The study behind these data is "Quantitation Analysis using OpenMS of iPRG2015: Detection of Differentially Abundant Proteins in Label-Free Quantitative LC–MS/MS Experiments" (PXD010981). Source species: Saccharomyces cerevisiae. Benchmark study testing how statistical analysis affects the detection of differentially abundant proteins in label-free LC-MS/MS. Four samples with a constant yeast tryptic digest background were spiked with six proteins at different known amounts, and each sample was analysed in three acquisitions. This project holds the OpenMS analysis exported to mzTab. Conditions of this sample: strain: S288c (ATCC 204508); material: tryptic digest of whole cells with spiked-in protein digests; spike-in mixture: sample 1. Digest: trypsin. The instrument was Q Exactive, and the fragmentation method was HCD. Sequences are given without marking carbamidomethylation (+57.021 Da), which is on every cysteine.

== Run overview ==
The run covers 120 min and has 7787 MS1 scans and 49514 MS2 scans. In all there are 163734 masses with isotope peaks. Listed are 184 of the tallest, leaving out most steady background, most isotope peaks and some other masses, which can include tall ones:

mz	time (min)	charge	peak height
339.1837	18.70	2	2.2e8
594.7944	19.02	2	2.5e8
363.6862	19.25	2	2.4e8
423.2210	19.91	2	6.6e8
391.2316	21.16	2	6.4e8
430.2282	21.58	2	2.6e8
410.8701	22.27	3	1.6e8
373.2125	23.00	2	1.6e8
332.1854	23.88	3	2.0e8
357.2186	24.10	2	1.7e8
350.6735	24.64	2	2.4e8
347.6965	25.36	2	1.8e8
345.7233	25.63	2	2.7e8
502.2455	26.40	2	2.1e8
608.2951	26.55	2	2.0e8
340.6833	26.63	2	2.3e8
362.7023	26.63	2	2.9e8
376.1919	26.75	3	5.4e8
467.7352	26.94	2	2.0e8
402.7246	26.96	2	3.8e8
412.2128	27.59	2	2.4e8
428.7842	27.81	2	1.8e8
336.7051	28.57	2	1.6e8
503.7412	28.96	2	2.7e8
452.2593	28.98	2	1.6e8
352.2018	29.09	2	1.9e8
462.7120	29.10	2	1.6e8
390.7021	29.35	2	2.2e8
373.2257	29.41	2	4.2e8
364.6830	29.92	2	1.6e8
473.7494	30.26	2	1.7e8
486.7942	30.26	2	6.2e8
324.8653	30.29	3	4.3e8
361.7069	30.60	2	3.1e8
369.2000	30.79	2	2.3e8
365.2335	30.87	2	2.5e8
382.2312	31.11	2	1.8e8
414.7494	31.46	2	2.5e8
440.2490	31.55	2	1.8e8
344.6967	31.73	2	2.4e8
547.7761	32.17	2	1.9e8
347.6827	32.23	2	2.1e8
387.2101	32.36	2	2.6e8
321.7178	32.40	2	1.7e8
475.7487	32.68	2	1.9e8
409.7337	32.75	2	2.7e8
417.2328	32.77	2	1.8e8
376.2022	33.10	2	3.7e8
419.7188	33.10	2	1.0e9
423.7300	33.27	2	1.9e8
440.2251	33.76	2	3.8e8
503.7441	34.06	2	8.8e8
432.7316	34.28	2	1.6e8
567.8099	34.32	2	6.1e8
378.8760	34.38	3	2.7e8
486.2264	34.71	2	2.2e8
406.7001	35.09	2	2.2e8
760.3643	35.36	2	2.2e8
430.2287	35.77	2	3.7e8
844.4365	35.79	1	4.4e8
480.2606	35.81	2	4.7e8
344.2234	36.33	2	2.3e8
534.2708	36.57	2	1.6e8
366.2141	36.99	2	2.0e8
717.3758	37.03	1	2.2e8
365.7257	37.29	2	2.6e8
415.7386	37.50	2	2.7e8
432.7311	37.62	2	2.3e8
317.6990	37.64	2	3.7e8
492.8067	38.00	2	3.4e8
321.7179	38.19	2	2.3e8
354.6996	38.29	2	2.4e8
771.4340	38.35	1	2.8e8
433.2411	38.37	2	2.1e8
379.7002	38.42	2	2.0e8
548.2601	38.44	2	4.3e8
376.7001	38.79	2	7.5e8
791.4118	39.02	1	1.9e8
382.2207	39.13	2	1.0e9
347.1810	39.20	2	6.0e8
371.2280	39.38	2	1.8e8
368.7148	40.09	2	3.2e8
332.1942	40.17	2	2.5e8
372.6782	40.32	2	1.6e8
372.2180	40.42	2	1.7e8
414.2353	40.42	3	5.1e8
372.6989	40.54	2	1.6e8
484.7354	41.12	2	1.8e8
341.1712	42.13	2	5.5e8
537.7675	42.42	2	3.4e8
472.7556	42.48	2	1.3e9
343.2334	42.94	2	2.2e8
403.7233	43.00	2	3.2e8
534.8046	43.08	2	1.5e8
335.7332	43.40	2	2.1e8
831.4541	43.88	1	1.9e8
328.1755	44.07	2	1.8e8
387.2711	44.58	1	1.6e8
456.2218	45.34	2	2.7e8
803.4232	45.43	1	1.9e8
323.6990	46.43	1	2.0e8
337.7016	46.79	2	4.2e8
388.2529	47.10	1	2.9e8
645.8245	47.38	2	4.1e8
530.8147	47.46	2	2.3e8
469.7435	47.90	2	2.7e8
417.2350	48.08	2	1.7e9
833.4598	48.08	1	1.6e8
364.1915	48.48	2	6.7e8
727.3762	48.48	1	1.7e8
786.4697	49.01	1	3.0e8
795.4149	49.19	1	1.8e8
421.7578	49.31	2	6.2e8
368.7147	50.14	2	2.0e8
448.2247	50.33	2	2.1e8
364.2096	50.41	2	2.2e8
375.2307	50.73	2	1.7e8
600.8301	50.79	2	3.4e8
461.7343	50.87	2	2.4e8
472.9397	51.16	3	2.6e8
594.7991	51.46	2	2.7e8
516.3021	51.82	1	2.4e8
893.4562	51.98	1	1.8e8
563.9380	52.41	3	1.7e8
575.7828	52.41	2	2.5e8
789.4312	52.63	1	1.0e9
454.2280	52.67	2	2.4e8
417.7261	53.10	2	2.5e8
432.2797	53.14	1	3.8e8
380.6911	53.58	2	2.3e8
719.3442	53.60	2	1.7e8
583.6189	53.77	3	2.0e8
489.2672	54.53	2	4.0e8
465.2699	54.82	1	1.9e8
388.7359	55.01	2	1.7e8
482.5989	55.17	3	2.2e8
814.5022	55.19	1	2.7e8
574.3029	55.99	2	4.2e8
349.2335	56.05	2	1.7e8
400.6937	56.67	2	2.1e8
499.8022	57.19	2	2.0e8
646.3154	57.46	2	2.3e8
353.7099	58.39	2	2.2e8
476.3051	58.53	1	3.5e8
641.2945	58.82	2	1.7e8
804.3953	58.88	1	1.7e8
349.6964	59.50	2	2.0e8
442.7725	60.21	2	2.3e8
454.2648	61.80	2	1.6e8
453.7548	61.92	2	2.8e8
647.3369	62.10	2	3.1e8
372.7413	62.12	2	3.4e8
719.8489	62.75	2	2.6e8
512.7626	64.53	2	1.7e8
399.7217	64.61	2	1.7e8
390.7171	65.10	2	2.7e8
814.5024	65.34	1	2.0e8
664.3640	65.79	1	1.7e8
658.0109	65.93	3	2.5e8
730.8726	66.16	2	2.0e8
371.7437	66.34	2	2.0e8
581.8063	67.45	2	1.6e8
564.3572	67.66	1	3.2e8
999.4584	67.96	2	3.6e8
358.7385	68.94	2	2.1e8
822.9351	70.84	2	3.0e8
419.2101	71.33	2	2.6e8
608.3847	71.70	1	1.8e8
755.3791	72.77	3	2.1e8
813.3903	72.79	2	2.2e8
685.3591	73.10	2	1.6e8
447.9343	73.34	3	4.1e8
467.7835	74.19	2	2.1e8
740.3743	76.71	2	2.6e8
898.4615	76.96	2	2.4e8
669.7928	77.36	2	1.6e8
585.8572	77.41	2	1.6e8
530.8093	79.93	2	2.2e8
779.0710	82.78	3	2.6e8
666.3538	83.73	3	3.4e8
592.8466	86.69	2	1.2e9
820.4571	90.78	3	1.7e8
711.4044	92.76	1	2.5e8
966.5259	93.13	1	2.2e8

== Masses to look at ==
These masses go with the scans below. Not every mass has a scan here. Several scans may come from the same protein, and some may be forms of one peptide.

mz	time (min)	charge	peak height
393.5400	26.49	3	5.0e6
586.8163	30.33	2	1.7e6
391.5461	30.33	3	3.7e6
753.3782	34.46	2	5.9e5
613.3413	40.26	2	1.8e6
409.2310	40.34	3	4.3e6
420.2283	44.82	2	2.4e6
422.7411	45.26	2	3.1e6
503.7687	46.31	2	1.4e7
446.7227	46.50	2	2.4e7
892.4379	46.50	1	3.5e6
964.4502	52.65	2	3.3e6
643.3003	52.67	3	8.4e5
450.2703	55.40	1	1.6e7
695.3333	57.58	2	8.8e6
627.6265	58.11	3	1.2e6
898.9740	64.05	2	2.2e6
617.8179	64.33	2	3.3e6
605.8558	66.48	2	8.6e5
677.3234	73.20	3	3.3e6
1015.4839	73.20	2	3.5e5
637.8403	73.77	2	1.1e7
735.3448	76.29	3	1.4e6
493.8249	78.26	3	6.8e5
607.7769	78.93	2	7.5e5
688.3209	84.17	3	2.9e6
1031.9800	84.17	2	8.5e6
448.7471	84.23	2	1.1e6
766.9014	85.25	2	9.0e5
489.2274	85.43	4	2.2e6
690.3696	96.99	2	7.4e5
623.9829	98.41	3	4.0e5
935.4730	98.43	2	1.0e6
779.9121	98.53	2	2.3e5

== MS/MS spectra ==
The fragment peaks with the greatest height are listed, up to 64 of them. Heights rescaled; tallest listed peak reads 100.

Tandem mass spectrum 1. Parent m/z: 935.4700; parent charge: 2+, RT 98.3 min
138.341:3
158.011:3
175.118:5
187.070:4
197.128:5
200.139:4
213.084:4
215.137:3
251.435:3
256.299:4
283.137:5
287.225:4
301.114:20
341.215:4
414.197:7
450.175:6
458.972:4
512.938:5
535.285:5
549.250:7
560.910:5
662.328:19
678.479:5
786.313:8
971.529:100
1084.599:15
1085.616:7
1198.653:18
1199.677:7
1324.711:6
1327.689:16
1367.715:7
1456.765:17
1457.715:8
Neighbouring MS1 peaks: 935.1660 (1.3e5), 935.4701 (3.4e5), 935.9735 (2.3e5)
Leading candidate: DANLEDQLPLVIVCDR
How sure: firm
Source protein: Clathrin heavy chain (CHC1, P22137)
Matched peaks: 175.118 -> y1, 187.070 -> b2, 301.114 -> b3, 414.197 -> b4, 450.175 -> y3, 549.250 -> y4, 662.328 -> y5, 786.313 -> b7, 971.529 -> y8, 1084.599 -> y9, 1327.689 -> y11, 1456.765 -> y12

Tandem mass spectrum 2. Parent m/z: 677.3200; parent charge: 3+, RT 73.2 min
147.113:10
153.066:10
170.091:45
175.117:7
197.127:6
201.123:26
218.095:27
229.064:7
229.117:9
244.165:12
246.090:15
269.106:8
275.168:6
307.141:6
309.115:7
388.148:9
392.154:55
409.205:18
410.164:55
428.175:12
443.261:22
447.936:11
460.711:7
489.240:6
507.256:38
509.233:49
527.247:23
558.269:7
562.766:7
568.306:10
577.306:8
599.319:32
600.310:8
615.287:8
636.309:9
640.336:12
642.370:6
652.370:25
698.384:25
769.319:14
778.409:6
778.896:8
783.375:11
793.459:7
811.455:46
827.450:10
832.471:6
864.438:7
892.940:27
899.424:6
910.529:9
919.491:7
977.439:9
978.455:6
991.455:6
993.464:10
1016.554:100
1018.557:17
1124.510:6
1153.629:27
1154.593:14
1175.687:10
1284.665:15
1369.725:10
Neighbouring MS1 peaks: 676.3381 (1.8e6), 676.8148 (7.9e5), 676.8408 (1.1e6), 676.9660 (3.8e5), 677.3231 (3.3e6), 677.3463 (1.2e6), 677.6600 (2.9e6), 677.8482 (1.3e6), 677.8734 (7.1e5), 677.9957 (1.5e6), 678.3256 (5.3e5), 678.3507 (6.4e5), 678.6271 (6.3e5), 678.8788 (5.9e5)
Leading candidate: NMGGDSAIMHPSQMVISVR
How sure: good
Source protein: Clathrin heavy chain (CHC1, P22137)
Matched peaks: 175.117 -> y1, 218.095 -> a2, 229.064 -> b2-NH3, 246.090 -> b2, 568.306 -> y10-H2O²⁺, 577.306 -> y10²⁺, 778.409 -> y14²⁺, 832.471 -> y7, 864.438 -> y16²⁺, 892.940 -> y17²⁺, 919.491 -> y8, 1016.554 -> y9, 1153.629 -> y10, 1284.665 -> y11

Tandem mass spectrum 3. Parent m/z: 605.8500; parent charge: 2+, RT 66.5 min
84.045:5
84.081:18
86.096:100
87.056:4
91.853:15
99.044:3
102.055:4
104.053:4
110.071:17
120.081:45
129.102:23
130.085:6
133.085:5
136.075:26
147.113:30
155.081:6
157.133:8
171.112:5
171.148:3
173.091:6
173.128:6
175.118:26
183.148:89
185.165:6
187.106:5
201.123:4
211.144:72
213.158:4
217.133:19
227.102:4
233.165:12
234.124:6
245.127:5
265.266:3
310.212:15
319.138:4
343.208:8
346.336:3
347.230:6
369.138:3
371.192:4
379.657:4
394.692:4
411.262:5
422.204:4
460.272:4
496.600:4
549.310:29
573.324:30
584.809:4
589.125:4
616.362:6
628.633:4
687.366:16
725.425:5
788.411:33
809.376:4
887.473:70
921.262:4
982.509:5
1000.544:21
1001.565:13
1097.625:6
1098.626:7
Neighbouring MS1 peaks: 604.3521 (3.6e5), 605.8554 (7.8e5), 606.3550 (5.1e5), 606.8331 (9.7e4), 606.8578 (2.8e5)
Leading candidate: IPIVTNPESLK
How sure: good
Source protein: SAGA complex subunit HFI1 (HFI1, Q12060)
Matched peaks: 84.045 -> imm. E-H2O, 84.081 -> imm. K-NH3, 86.096 -> imm. L/I, 87.056 -> imm. N, 102.055 -> imm. E, 129.102 -> y1-H2O, 130.085 -> y1-NH3, 147.113 -> y1, 173.128 -> internal VT-CO, 183.148 -> a2, 185.165 -> internal IV-CO, 201.123 -> internal VT, 211.144 -> b2, 213.158 -> internal IV, 227.102 -> internal PE, 310.212 -> internal PIV, 347.230 -> y3, 411.262 -> internal PIVT, 549.310 -> y10²⁺, 573.324 -> y5, 687.366 -> y6, 788.411 -> y7, 887.473 -> y8, 1097.625 -> y10, 1098.626 -> y10 M+1

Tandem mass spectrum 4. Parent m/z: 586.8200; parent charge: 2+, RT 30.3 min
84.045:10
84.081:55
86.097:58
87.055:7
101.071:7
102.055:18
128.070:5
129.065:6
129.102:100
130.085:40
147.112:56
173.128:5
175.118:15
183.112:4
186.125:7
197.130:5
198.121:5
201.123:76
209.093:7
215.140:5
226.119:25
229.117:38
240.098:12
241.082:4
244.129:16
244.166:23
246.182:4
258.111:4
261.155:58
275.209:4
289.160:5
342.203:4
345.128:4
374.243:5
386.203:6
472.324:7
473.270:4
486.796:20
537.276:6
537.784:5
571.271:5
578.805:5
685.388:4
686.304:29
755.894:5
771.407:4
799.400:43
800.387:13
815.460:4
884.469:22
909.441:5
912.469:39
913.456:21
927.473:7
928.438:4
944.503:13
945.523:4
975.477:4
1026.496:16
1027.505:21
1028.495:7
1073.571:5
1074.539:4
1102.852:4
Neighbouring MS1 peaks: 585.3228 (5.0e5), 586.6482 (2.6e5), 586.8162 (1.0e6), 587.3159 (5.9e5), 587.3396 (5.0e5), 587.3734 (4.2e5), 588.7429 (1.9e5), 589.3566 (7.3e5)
Leading candidate: VEEGRDIINK
How sure: good
Source protein: Succinate--CoA ligase [ADP-forming] subunit beta, mitochondrial (LSC2, P53312)
Matched peaks: 84.045 -> imm. E-H2O, 84.081 -> imm. K-NH3, 86.097 -> imm. L/I, 87.055 -> imm. N, 102.055 -> imm. E, 129.102 -> y1-H2O, 130.085 -> y1-NH3, 147.112 -> y1, 201.123 -> a2, 229.117 -> b2, 244.129 -> y2-NH3, 261.155 -> y2, 342.203 -> internal DII, 374.243 -> y3, 537.276 -> y9²⁺, 686.304 -> b6, 799.400 -> b7, 815.460 -> y7, 912.469 -> b8, 927.473 -> y8-NH3, 944.503 -> y8, 1073.571 -> y9

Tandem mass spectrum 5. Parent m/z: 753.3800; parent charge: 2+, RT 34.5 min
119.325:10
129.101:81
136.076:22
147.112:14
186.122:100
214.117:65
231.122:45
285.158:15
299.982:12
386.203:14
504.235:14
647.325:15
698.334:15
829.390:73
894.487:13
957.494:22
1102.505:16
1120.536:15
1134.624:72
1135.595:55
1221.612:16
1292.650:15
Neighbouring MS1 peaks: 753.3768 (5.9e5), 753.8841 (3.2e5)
Leading candidate: NVATYKPIDENNK
How sure: firm
Source protein: Dilute domain-containing protein YPR089W (YPR089W, O13585)
Matched peaks: 129.101 -> y1-H2O, 136.076 -> imm. Y, 147.112 -> y1, 186.122 -> a2, 214.117 -> b2, 285.158 -> b3, 386.203 -> b4, 504.235 -> y4, 829.390 -> y7, 957.494 -> y8, 1221.612 -> y10, 1292.650 -> y11

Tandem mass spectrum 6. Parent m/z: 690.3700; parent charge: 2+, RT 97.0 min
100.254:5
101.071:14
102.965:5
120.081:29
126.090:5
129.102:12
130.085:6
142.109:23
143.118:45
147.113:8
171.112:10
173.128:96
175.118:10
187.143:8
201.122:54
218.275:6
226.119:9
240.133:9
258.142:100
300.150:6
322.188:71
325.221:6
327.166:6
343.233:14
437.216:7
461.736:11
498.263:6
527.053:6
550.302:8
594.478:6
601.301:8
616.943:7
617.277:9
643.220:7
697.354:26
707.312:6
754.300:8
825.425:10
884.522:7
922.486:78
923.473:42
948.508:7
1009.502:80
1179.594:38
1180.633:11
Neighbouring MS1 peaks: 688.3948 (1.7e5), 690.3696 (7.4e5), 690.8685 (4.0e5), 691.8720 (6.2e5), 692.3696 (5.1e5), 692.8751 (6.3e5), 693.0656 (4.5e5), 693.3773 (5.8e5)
Leading candidate: SLGISPQFLDFR
How sure: firm
Source protein: Clathrin heavy chain (CHC1, P22137)
Matched peaks: 101.071 -> imm. Q, 120.081 -> imm. F, 143.118 -> internal LG-CO, 171.112 -> internal LG, 173.128 -> a2, 175.118 -> y1, 201.122 -> b2, 226.119 -> internal PQ, 240.133 -> b3-H2O, 258.142 -> b3, 322.188 -> y2, 437.216 -> y3, 461.736 -> y7²⁺, 550.302 -> y4, 697.354 -> y5, 825.425 -> y6, 922.486 -> y7, 1009.502 -> y8, 1179.594 -> y10

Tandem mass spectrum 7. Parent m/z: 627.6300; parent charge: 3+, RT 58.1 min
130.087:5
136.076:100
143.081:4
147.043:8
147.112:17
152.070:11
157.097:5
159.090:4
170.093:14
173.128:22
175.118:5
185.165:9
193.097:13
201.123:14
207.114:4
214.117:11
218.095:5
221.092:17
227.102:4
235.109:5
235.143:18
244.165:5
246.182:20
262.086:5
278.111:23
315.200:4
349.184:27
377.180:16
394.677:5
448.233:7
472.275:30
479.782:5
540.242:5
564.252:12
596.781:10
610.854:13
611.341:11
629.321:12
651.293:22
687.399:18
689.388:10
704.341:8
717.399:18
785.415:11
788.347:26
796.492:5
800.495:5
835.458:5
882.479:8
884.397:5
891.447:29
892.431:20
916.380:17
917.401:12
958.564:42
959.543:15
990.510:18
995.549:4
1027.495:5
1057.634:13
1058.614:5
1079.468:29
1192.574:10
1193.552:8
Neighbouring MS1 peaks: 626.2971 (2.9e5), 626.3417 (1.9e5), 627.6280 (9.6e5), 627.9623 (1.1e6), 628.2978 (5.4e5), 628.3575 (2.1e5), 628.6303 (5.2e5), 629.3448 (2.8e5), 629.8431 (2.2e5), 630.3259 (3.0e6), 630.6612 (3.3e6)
Leading candidate: LSSTNWLYQHSAACSR
How sure: firm
Source protein: Chromatin structure-remodeling complex subunit RSC7 (NPL6, P32832)
Matched peaks: 136.076 -> imm. Y, 159.090 -> imm. W, 173.128 -> a2, 175.118 -> y1, 201.123 -> b2, 394.677 -> y7²⁺, 540.242 -> y9²⁺, 564.252 -> y5, 596.781 -> y10²⁺, 651.293 -> y6, 788.347 -> y7, 884.397 -> y15²⁺, 1079.468 -> y9, 1192.574 -> y10

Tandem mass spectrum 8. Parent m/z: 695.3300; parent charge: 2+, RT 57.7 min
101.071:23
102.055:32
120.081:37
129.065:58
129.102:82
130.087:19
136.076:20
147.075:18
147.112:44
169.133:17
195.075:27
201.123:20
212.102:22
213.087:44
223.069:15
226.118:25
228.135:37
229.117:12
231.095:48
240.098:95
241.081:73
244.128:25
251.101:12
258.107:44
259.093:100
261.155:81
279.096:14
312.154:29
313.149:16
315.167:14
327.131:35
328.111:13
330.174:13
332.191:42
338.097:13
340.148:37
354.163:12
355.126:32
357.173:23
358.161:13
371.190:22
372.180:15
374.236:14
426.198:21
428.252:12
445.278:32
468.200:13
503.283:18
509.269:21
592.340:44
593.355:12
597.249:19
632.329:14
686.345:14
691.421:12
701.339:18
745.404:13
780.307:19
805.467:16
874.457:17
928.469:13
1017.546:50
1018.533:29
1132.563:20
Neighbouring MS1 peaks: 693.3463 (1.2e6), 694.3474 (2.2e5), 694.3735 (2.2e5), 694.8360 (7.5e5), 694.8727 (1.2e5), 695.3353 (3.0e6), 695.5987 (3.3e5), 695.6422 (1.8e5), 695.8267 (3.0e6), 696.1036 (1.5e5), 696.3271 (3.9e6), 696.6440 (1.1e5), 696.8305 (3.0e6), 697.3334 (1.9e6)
Leading candidate: EQDPDNVFLANK
How sure: good
Source protein: D-arabinono-1,4-lactone oxidase (ALO1, P54783)
Matched peaks: 101.071 -> imm. Q, 102.055 -> a1, 120.081 -> imm. F, 129.102 -> y1-H2O, 130.087 -> y1-NH3, 147.112 -> y1, 213.087 -> internal DP, 240.098 -> b2-H2O, 241.081 -> b2-NH3, 244.128 -> y2-NH3, 258.107 -> b2, 261.155 -> y2, 315.167 -> y3-NH3, 327.131 -> internal PDN, 328.111 -> internal DPD, 332.191 -> y3, 355.126 -> b3-H2O, 426.198 -> internal PDNV, 428.252 -> y4-NH3, 445.278 -> y4, 509.269 -> y9²⁺, 592.340 -> y5, 686.345 -> internal PDNVFL, 691.421 -> y6, 780.307 -> b7-H2O, 805.467 -> y7, 1017.546 -> y9, 1132.563 -> y10

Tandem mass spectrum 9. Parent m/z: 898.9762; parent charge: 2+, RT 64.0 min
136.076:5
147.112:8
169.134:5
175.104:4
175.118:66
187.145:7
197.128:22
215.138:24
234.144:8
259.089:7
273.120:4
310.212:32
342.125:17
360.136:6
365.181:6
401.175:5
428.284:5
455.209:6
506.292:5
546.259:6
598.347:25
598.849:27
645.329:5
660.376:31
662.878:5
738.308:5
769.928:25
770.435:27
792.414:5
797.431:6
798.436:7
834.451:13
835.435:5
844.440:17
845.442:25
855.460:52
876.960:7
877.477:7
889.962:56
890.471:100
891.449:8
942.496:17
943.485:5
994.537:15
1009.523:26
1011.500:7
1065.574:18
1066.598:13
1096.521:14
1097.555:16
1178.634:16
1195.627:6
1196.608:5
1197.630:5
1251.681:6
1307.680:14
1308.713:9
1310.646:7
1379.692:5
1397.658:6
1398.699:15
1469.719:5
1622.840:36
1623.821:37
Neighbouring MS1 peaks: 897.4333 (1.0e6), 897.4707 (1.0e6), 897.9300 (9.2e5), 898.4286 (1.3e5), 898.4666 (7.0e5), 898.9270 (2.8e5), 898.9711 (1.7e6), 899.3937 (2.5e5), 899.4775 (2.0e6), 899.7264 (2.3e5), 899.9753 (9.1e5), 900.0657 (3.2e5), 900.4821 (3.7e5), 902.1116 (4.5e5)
Leading candidate: EETIELARPVLQQDR
How sure: firm
Source protein: Clathrin heavy chain (CHC1, P22137)
Matched peaks: 169.134 -> internal PV-CO, 175.118 -> y1, 197.128 -> internal PV, 215.138 -> internal TI, 259.089 -> b2, 273.120 -> y2-NH3, 310.212 -> internal PVL, 342.125 -> b3-H2O, 360.136 -> b3, 401.175 -> y3-NH3, 455.209 -> b4-H2O, 506.292 -> y8²⁺, 546.259 -> y4, 598.347 -> y10²⁺, 598.849 -> y10²⁺ M+1, 769.928 -> y13²⁺, 770.435 -> y13²⁺ M+1, 834.451 -> y14²⁺, 855.460 -> y7, 889.962 -> parent-H2O²⁺, 890.471 -> parent-NH3²⁺, 942.496 -> b8, 994.537 -> y8-NH3, 1065.574 -> y9-NH3, 1178.634 -> y10-NH3, 1251.681 -> b11, 1307.680 -> y11-NH3, 1622.840 -> b14

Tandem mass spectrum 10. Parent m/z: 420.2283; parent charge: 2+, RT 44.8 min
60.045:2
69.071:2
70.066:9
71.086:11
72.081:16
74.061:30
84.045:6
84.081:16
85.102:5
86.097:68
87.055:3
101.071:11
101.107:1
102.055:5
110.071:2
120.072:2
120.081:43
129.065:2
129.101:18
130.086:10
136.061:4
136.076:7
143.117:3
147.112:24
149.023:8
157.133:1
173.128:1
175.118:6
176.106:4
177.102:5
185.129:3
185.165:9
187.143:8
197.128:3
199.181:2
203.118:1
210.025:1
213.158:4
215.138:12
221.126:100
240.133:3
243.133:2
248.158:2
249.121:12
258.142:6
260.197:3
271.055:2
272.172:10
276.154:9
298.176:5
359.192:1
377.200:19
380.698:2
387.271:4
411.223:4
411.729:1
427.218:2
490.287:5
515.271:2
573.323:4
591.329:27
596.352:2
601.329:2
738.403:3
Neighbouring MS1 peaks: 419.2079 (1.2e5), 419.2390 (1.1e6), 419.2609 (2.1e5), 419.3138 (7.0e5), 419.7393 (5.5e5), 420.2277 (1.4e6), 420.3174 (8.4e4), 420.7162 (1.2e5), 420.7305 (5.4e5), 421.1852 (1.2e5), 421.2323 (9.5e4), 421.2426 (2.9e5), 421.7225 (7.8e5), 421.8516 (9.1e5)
Leading candidate: TFTLTEK
How sure: firm
Source protein: Chromatin structure-remodeling complex subunit RSC7 (NPL6, P32832)
Matched peaks: 74.061 -> a1, 84.045 -> imm. E-H2O, 84.081 -> imm. K-NH3, 86.097 -> imm. L/I, 101.107 -> imm. K, 102.055 -> imm. E, 120.081 -> imm. F, 129.101 -> y1-H2O, 130.086 -> y1-NH3, 147.112 -> y1, 187.143 -> internal TL-CO, 197.128 -> internal TL-H2O, 215.138 -> internal TL, 221.126 -> a2, 249.121 -> b2, 258.142 -> y2-H2O, 276.154 -> y2, 359.192 -> y3-H2O, 377.200 -> y3, 411.223 -> parent-H2O²⁺, 490.287 -> y4, 573.323 -> y5-H2O, 591.329 -> y5, 738.403 -> y6

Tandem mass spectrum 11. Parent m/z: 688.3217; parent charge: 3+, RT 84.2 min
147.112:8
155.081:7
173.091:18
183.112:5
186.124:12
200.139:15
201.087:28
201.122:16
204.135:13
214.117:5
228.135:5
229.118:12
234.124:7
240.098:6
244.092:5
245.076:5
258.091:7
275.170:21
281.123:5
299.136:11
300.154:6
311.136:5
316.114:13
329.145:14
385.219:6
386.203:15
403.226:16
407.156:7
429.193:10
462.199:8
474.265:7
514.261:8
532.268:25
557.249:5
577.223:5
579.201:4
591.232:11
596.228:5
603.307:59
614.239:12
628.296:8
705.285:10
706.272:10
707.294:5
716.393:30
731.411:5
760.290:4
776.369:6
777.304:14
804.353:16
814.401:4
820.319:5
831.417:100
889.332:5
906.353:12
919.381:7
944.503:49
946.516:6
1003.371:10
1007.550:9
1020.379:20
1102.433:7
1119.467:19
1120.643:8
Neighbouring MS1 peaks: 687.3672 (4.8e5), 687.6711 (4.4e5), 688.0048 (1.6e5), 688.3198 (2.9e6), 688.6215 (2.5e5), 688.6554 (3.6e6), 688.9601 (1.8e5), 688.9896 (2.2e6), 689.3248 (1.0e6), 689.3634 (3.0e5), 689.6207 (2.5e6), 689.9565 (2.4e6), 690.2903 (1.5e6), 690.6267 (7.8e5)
Leading candidate: AEDPSNYENVIDIAEQAGK
How sure: firm
Source protein: Clathrin heavy chain (CHC1, P22137)
Matched peaks: 147.112 -> y1, 173.091 -> a2, 186.124 -> y2-H2O, 201.087 -> b2, 201.122 -> internal ID-CO, 204.135 -> y2, 214.117 -> internal NV, 229.118 -> internal ID, 244.092 -> internal EN, 245.076 -> internal ED, 275.170 -> y3, 281.123 -> internal PSN-H2O, 299.136 -> internal PSN, 300.154 -> internal DIA, 311.136 -> internal AEQ-H2O, 316.114 -> b3, 329.145 -> internal AEQ, 385.219 -> y4-H2O, 386.203 -> y4-NH3, 403.226 -> y4, 407.156 -> internal NYE, 429.193 -> internal DIAE, 462.199 -> internal PSNY, 514.261 -> y5-H2O, 532.268 -> y5, 596.228 -> b6-H2O, 603.307 -> y6, 614.239 -> b6, 705.285 -> internal PSNYEN, 716.393 -> y7, 760.290 -> b7-NH3, 777.304 -> b7, 814.401 -> y8-NH3, 831.417 -> y8, 889.332 -> b8-NH3, 906.353 -> b8, 944.503 -> y9, 1003.371 -> b9-NH3, 1020.379 -> b9, 1102.433 -> b10-NH3, 1119.467 -> b10

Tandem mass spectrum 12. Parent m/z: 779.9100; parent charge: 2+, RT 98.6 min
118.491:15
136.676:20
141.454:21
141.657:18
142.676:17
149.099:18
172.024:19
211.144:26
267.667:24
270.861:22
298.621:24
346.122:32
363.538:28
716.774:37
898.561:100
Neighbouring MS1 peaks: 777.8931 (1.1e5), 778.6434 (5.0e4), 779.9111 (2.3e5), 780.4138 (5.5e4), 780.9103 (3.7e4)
Leading candidate: ETDVSEPIIDLLSK
How sure: tentative
Source protein: Autophagy-related protein 11 (ATG11, Q12527), if the peptide is right
Matched peaks: 346.122 -> b3, 898.561 -> y8

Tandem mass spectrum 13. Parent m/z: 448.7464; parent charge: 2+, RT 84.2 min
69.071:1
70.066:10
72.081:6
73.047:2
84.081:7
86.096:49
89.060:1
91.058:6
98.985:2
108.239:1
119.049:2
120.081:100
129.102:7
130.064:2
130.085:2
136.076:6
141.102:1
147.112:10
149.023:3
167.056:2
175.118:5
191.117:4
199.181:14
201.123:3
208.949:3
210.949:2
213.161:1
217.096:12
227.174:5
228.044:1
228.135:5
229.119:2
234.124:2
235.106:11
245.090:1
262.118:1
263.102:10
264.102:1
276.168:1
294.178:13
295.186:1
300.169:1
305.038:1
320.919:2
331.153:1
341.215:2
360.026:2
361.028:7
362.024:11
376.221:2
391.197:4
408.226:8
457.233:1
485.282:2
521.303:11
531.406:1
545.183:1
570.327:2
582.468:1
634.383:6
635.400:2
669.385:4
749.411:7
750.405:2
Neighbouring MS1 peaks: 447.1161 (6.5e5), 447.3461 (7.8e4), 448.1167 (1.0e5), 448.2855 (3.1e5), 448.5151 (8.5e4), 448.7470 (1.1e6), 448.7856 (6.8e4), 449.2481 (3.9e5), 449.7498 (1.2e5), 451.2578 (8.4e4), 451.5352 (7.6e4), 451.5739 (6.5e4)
Leading candidate: FDILNFK
How sure: firm
Source protein: Pleckstrin homology domain protein OPY1 (OPY1, P38271)
Matched peaks: 84.081 -> imm. K-NH3, 86.096 -> imm. L/I, 120.081 -> imm. F, 129.102 -> y1-H2O, 130.085 -> y1-NH3, 147.112 -> y1, 227.174 -> internal IL, 235.106 -> a2, 245.090 -> b2-H2O, 262.118 -> internal NF, 263.102 -> b2, 276.168 -> y2-H2O, 294.178 -> y2, 341.215 -> internal ILN, 391.197 -> y3-NH3, 408.226 -> y3, 521.303 -> y4, 634.383 -> y5, 749.411 -> y6

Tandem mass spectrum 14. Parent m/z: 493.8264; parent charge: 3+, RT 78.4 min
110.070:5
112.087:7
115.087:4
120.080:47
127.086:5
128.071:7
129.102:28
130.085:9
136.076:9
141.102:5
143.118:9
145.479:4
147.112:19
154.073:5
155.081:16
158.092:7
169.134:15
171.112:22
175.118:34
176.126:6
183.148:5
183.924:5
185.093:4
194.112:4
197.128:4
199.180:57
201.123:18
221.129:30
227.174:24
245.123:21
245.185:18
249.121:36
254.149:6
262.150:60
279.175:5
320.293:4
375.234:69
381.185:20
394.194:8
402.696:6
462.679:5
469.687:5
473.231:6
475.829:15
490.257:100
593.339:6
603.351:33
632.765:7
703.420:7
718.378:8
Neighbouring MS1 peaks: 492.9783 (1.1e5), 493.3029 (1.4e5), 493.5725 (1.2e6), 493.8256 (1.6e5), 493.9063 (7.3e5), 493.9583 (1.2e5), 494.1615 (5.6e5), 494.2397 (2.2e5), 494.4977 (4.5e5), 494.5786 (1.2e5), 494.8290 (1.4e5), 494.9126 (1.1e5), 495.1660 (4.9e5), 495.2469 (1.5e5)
Leading candidate: no peptide assigned

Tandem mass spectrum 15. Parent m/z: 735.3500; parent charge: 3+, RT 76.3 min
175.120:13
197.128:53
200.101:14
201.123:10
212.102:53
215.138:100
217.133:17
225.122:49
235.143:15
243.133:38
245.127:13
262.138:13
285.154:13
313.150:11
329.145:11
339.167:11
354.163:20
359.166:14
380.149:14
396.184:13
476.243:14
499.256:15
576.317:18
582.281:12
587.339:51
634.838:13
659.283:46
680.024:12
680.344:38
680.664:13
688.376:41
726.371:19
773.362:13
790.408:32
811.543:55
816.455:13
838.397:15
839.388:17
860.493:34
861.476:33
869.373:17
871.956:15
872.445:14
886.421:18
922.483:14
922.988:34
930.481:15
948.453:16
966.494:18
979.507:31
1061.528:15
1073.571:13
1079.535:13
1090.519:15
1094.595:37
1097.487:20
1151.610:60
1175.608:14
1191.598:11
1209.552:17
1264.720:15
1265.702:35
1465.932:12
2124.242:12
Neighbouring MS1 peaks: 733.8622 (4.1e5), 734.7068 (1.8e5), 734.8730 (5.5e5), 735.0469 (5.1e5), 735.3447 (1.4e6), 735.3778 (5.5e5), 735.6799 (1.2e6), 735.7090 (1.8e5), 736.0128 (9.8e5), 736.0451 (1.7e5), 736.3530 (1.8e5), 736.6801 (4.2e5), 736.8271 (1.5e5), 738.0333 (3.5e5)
Leading candidate: LNGGDPANFLDCGGGATPETIK
How sure: good
Source protein: Succinate--CoA ligase [ADP-forming] subunit beta, mitochondrial (LSC2, P53312)
Matched peaks: 285.154 -> b3, 587.339 -> y5, 688.376 -> y6, 816.455 -> y8, 869.373 -> b9-NH3, 886.421 -> b9, 930.481 -> y10, 1090.519 -> y11, 1097.487 -> b11-NH3

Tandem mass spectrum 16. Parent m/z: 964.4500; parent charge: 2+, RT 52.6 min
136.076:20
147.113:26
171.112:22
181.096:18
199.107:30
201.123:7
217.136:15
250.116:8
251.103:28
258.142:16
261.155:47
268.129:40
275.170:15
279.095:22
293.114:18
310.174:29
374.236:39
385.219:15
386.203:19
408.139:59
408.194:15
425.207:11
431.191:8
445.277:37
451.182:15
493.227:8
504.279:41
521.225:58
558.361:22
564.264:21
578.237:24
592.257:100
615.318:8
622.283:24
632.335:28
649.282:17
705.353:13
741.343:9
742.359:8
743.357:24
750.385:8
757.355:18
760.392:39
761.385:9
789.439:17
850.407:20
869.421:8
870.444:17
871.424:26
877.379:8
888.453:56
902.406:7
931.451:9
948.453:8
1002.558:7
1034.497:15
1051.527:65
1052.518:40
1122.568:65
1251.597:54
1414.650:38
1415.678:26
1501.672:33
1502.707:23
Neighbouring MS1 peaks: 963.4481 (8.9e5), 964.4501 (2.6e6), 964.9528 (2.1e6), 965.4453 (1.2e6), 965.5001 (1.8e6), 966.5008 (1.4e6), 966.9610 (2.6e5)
Leading candidate: LDPTSYEAYQQQTQQK
How sure: firm
Source protein: Casein kinase I homolog 2 (YCK2, P23292)
Matched peaks: 136.076 -> imm. Y, 147.113 -> y1, 171.112 -> internal PT-CO, 181.096 -> internal PT-H2O, 199.107 -> internal PT, 201.123 -> a2, 251.103 -> internal SY, 258.142 -> y2-NH3, 275.170 -> y2, 293.114 -> internal YE, 385.219 -> y3-H2O, 386.203 -> y3-NH3, 451.182 -> internal SYEA, 504.279 -> y4, 615.318 -> y5-NH3, 632.335 -> y5, 649.282 -> internal PTSYEA, 742.359 -> y12-H2O²⁺, 743.357 -> y6-NH3, 760.392 -> y6, 850.407 -> y14²⁺, 870.444 -> y7-H2O, 871.424 -> y7-NH3, 877.379 -> b8, 888.453 -> y7, 1034.497 -> y8-NH3, 1051.527 -> y8, 1122.568 -> y9, 1251.597 -> y10, 1414.650 -> y11, 1501.672 -> y12

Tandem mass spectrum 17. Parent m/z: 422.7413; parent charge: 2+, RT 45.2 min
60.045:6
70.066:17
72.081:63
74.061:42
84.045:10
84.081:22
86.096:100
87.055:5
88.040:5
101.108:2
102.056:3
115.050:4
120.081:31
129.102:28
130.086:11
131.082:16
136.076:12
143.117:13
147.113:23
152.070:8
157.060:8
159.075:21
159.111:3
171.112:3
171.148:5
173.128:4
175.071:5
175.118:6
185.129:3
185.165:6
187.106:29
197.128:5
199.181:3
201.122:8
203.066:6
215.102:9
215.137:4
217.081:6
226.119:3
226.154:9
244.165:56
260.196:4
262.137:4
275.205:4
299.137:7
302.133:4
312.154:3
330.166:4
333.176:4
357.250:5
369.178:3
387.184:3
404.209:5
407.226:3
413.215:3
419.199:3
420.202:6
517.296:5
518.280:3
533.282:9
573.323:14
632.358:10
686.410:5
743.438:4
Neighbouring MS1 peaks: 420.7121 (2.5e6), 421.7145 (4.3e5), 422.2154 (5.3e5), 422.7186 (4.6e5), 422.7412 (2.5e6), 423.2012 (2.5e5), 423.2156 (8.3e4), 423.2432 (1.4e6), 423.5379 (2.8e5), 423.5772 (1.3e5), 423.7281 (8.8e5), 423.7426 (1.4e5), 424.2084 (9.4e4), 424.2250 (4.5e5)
Leading candidate: TGLSEIPK
How sure: firm
Source protein: Chromatin structure-remodeling complex subunit RSC7 (NPL6, P32832)
Matched peaks: 60.045 -> imm. S, 70.066 -> imm. P, 74.061 -> a1, 84.045 -> imm. E-H2O, 84.081 -> imm. K-NH3, 86.096 -> imm. L/I, 101.108 -> imm. K, 102.056 -> imm. E, 129.102 -> y1-H2O, 130.086 -> y1-NH3, 131.082 -> a2, 143.117 -> internal GL-CO, 147.113 -> y1, 159.075 -> b2, 171.112 -> internal GL, 173.128 -> internal LS-CO, 201.122 -> internal LS, 217.081 -> internal SE, 226.154 -> y2-H2O, 244.165 -> y2, 312.154 -> internal LSE-H2O, 330.166 -> internal LSE, 357.250 -> y3, 387.184 -> internal GLSE, 573.323 -> y5, 686.410 -> y6, 743.438 -> y7

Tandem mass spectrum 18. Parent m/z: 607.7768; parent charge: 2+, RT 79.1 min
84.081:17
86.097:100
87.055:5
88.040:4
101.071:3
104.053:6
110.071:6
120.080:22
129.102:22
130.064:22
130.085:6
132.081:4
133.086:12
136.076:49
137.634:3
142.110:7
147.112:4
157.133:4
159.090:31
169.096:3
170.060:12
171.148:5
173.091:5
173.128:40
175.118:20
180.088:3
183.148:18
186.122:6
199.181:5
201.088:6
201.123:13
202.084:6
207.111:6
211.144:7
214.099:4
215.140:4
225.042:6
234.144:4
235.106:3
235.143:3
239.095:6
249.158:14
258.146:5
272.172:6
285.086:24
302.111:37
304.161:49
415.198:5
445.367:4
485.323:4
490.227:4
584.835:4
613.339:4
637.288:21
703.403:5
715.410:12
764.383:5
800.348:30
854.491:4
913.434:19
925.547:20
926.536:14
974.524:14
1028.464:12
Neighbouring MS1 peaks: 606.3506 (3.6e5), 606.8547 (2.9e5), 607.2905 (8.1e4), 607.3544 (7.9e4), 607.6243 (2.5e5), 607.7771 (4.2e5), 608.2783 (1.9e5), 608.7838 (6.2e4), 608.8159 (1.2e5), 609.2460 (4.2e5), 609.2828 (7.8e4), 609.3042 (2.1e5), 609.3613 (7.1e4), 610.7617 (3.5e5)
Leading candidate: WDIYFADER
How sure: firm
Source protein: 6-phosphogluconolactonase-like protein 2 (SOL2, P37262) (or a close relative)
Matched peaks: 86.097 -> imm. L/I, 88.040 -> imm. D, 120.080 -> imm. F, 136.076 -> imm. Y, 159.090 -> imm. W, 175.118 -> y1, 302.111 -> b2, 304.161 -> y2, 415.198 -> b3, 490.227 -> y4, 637.288 -> y5, 800.348 -> y6, 913.434 -> y7, 1028.464 -> y8

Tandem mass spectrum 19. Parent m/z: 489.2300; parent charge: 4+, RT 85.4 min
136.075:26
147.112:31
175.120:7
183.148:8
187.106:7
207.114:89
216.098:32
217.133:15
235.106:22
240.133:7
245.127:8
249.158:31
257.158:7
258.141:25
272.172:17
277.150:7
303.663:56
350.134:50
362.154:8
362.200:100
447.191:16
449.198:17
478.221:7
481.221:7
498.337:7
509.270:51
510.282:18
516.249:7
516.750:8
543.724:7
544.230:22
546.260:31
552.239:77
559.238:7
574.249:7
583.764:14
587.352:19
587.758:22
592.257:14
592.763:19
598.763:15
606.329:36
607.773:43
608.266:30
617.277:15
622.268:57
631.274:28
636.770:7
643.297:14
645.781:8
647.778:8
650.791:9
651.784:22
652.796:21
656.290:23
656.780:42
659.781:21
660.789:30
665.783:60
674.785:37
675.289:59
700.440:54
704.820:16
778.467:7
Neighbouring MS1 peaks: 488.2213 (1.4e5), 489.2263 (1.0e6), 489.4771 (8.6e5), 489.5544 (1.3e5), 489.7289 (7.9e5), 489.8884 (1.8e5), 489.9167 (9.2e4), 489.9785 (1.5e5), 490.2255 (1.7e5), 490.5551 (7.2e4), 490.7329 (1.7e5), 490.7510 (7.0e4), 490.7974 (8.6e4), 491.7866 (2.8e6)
Leading candidate: no reliable match

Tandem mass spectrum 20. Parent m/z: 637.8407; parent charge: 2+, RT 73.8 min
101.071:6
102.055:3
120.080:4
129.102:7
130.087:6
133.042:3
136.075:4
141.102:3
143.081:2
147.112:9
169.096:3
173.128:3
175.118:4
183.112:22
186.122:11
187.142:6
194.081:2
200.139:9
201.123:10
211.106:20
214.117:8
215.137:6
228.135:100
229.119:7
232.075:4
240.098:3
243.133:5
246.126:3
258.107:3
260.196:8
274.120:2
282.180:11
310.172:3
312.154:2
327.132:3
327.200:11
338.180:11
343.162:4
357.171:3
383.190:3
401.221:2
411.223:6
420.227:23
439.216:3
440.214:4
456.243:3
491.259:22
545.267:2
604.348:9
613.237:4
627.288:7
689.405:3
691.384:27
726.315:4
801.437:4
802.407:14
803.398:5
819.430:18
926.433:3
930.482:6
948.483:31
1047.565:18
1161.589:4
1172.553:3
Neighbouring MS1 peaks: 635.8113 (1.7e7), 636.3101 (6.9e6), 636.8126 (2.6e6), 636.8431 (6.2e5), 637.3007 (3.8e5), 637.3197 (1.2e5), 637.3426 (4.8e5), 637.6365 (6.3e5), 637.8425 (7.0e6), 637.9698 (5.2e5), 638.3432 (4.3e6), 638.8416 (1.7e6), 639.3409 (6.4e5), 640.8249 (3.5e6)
Leading candidate: LNVEQSLACLK
How sure: firm
Source protein: Clathrin heavy chain (CHC1, P22137)
Matched peaks: 101.071 -> imm. Q, 102.055 -> imm. E, 129.102 -> y1-H2O, 130.087 -> y1-NH3, 133.042 -> imm. C(cam), 147.112 -> y1, 173.128 -> internal SL-CO, 183.112 -> internal SL-H2O, 186.122 -> internal NV-CO, 200.139 -> a2, 201.123 -> internal SL, 211.106 -> b2-NH3, 214.117 -> internal NV, 228.135 -> b2, 229.119 -> internal VE, 232.075 -> internal AC, 240.098 -> internal EQ-H2O, 246.126 -> internal CL-CO, 258.107 -> internal EQ, 260.196 -> y2, 274.120 -> internal CL, 310.172 -> b3-NH3, 327.200 -> b3, 343.162 -> internal NVE, 401.221 -> y7-H2O²⁺, 420.227 -> y3, 439.216 -> b4-NH3, 456.243 -> b4, 491.259 -> y4, 604.348 -> y5, 691.384 -> y6, 801.437 -> y7-H2O, 802.407 -> y7-NH3, 819.430 -> y7, 930.482 -> y8-H2O, 948.483 -> y8, 1047.565 -> y9, 1161.589 -> y10

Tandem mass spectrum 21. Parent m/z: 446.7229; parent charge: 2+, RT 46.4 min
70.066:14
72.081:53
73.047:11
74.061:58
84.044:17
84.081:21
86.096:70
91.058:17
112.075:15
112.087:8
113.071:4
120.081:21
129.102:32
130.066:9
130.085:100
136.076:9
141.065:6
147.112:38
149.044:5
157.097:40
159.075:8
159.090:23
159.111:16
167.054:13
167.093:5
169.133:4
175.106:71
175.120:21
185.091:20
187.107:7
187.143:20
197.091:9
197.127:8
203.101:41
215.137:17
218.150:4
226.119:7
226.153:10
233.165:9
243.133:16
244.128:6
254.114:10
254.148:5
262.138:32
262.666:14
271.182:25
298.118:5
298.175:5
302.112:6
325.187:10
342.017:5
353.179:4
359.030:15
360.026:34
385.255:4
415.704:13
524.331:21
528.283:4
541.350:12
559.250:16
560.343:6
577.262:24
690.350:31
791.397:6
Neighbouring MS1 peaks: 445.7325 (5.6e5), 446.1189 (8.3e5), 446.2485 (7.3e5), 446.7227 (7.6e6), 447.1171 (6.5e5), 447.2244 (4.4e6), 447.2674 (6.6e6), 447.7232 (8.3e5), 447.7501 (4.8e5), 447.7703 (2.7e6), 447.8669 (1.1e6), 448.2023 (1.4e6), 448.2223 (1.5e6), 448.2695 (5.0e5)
Leading candidate: TTLEWDK
How sure: firm
Source protein: UTP--glucose-1-phosphate uridylyltransferase (UGP1, P32861)
Matched peaks: 74.061 -> a1, 84.044 -> imm. E-H2O, 84.081 -> imm. K-NH3, 86.096 -> imm. L/I, 129.102 -> y1-H2O, 130.085 -> y1-NH3, 147.112 -> y1, 159.090 -> imm. W, 175.106 -> a2, 185.091 -> b2-H2O, 187.143 -> internal TL-CO, 197.127 -> internal TL-H2O, 203.101 -> b2, 215.137 -> internal TL, 243.133 -> internal LE, 244.128 -> y2-H2O, 262.138 -> y2, 298.175 -> b3-H2O, 302.112 -> internal WD, 559.250 -> y4-H2O, 577.262 -> y4, 690.350 -> y5, 791.397 -> y6

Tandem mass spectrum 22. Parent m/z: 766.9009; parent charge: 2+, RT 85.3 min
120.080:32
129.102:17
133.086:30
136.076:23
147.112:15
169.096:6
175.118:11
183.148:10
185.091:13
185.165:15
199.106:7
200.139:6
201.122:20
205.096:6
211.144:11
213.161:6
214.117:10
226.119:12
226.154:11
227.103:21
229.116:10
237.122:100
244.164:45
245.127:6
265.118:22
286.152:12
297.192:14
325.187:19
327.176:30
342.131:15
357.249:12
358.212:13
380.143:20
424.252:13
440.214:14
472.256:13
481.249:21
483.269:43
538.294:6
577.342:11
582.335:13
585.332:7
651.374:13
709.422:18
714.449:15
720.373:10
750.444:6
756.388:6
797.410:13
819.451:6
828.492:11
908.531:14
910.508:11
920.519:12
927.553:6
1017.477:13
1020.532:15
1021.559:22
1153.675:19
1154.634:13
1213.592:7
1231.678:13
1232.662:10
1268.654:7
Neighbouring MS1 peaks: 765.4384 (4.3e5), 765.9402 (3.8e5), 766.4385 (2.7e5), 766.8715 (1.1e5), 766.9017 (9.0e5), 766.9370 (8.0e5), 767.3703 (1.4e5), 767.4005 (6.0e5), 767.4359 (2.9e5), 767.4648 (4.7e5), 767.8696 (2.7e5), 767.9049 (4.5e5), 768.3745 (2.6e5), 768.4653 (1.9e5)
Leading candidate: TYDPEVNPFIIPK
How sure: firm
Source protein: SAGA complex subunit NGG1 (NGG1, P32494)
Matched peaks: 120.080 -> imm. F, 129.102 -> y1-H2O, 136.076 -> imm. Y, 147.112 -> y1, 226.154 -> y2-H2O, 237.122 -> a2, 244.164 -> y2, 265.118 -> b2, 342.131 -> internal DPE, 357.249 -> y3, 358.212 -> internal PFI, 380.143 -> b3, 440.214 -> internal PEVN, 472.256 -> internal NPFI, 577.342 -> y10²⁺, 714.449 -> y6, 828.492 -> y7, 927.553 -> y8, 1153.675 -> y10

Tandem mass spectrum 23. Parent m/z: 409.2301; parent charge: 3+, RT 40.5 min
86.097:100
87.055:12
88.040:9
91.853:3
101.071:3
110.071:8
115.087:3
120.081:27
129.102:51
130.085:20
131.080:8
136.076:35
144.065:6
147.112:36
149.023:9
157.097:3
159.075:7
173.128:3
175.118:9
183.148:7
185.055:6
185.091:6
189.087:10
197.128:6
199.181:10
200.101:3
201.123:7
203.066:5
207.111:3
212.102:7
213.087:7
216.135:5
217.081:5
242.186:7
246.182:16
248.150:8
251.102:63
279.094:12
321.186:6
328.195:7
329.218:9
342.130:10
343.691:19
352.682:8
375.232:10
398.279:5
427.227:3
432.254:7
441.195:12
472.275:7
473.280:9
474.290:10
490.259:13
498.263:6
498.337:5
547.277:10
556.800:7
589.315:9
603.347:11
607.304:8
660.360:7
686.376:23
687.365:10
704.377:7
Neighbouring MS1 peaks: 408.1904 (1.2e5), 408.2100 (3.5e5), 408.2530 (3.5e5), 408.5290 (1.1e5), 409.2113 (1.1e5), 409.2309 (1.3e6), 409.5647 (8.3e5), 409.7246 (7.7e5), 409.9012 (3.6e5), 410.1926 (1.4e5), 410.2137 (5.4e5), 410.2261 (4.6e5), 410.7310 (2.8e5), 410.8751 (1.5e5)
Leading candidate: IKSPNPDEVVK
How sure: firm
Source protein: UTP--glucose-1-phosphate uridylyltransferase (UGP1, P32861)
Matched peaks: 86.097 -> imm. L/I, 87.055 -> imm. N, 88.040 -> imm. D, 129.102 -> y1-H2O, 130.085 -> y1-NH3, 147.112 -> y1, 173.128 -> y3²⁺, 242.186 -> b2, 246.182 -> y2, 329.218 -> b3, 342.130 -> internal PDE, 343.691 -> y6²⁺, 427.227 -> internal KSPN, 441.195 -> internal PDEV, 474.290 -> y4, 556.800 -> y10²⁺, 589.315 -> y5, 686.376 -> y6

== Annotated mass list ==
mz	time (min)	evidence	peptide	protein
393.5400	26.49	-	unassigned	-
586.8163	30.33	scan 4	VEEGRDIINK	LSC2
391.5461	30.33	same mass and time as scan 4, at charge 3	VEEGRDIINK	LSC2
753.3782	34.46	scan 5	NVATYKPIDENNK	YPR089W
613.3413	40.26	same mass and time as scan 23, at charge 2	IKSPNPDEVVK	UGP1
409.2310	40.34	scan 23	IKSPNPDEVVK	UGP1
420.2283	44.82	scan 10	TFTLTEK	NPL6
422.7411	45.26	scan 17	TGLSEIPK	NPL6
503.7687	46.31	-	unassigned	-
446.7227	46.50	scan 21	TTLEWDK	UGP1
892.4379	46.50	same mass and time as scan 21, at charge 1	TTLEWDK	UGP1
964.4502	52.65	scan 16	LDPTSYEAYQQQTQQK	YCK2
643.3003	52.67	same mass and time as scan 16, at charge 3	LDPTSYEAYQQQTQQK	YCK2
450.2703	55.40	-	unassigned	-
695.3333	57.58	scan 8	EQDPDNVFLANK	ALO1
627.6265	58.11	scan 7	LSSTNWLYQHSAACSR	NPL6
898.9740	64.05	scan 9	EETIELARPVLQQDR	CHC1
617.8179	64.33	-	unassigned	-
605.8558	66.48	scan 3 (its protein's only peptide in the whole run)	IPIVTNPESLK	HFI1 (rests on one peptide)
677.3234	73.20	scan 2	NMGGDSAIMHPSQMVISVR	CHC1
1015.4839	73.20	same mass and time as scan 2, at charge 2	NMGGDSAIMHPSQMVISVR	CHC1
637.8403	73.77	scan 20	LNVEQSLACLK	CHC1
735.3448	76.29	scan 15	LNGGDPANFLDCGGGATPETIK	LSC2
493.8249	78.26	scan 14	unassigned	-
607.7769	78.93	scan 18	WDIYFADER	SOL2 (or a close relative)
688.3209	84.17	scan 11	AEDPSNYENVIDIAEQAGK	CHC1
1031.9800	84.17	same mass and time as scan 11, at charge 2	AEDPSNYENVIDIAEQAGK	CHC1
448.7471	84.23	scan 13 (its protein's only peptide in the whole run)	FDILNFK	OPY1 (rests on one peptide)
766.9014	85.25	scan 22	TYDPEVNPFIIPK	NGG1
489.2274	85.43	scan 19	unassigned	-
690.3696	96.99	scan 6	SLGISPQFLDFR	CHC1
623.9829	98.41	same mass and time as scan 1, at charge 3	DANLEDQLPLVIVCDR	CHC1
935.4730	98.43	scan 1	DANLEDQLPLVIVCDR	CHC1
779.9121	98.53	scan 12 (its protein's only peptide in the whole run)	ETDVSEPIIDLLSK (uncertain)	ATG11, if the peptide is right (rests on one peptide)

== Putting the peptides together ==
- Scans 1, 2, 6, 9, 11 and 20: 6 peptides of Clathrin heavy chain (CHC1, P22137). These scans cover residues 16-27, 64-82, 434-448, 664-674, 771-786 and 1137-1155 of its 1653 residues.
- Scans 4 and 15: 2 peptides of Succinate--CoA ligase [ADP-forming] subunit beta, mitochondrial (LSC2, P53312). These scans cover residues 318-339 and 394-403 of its 427 residues.
- Scans 7, 10 and 17: 3 peptides of Chromatin structure-remodeling complex subunit RSC7 (NPL6, P32832). These scans cover residues 153-159, 314-329 and 400-407 of its 435 residues.
- Scans 21 and 23: 2 peptides of UTP--glucose-1-phosphate uridylyltransferase (UGP1, P32861). These scans cover residues 70-87 of its 499 residues.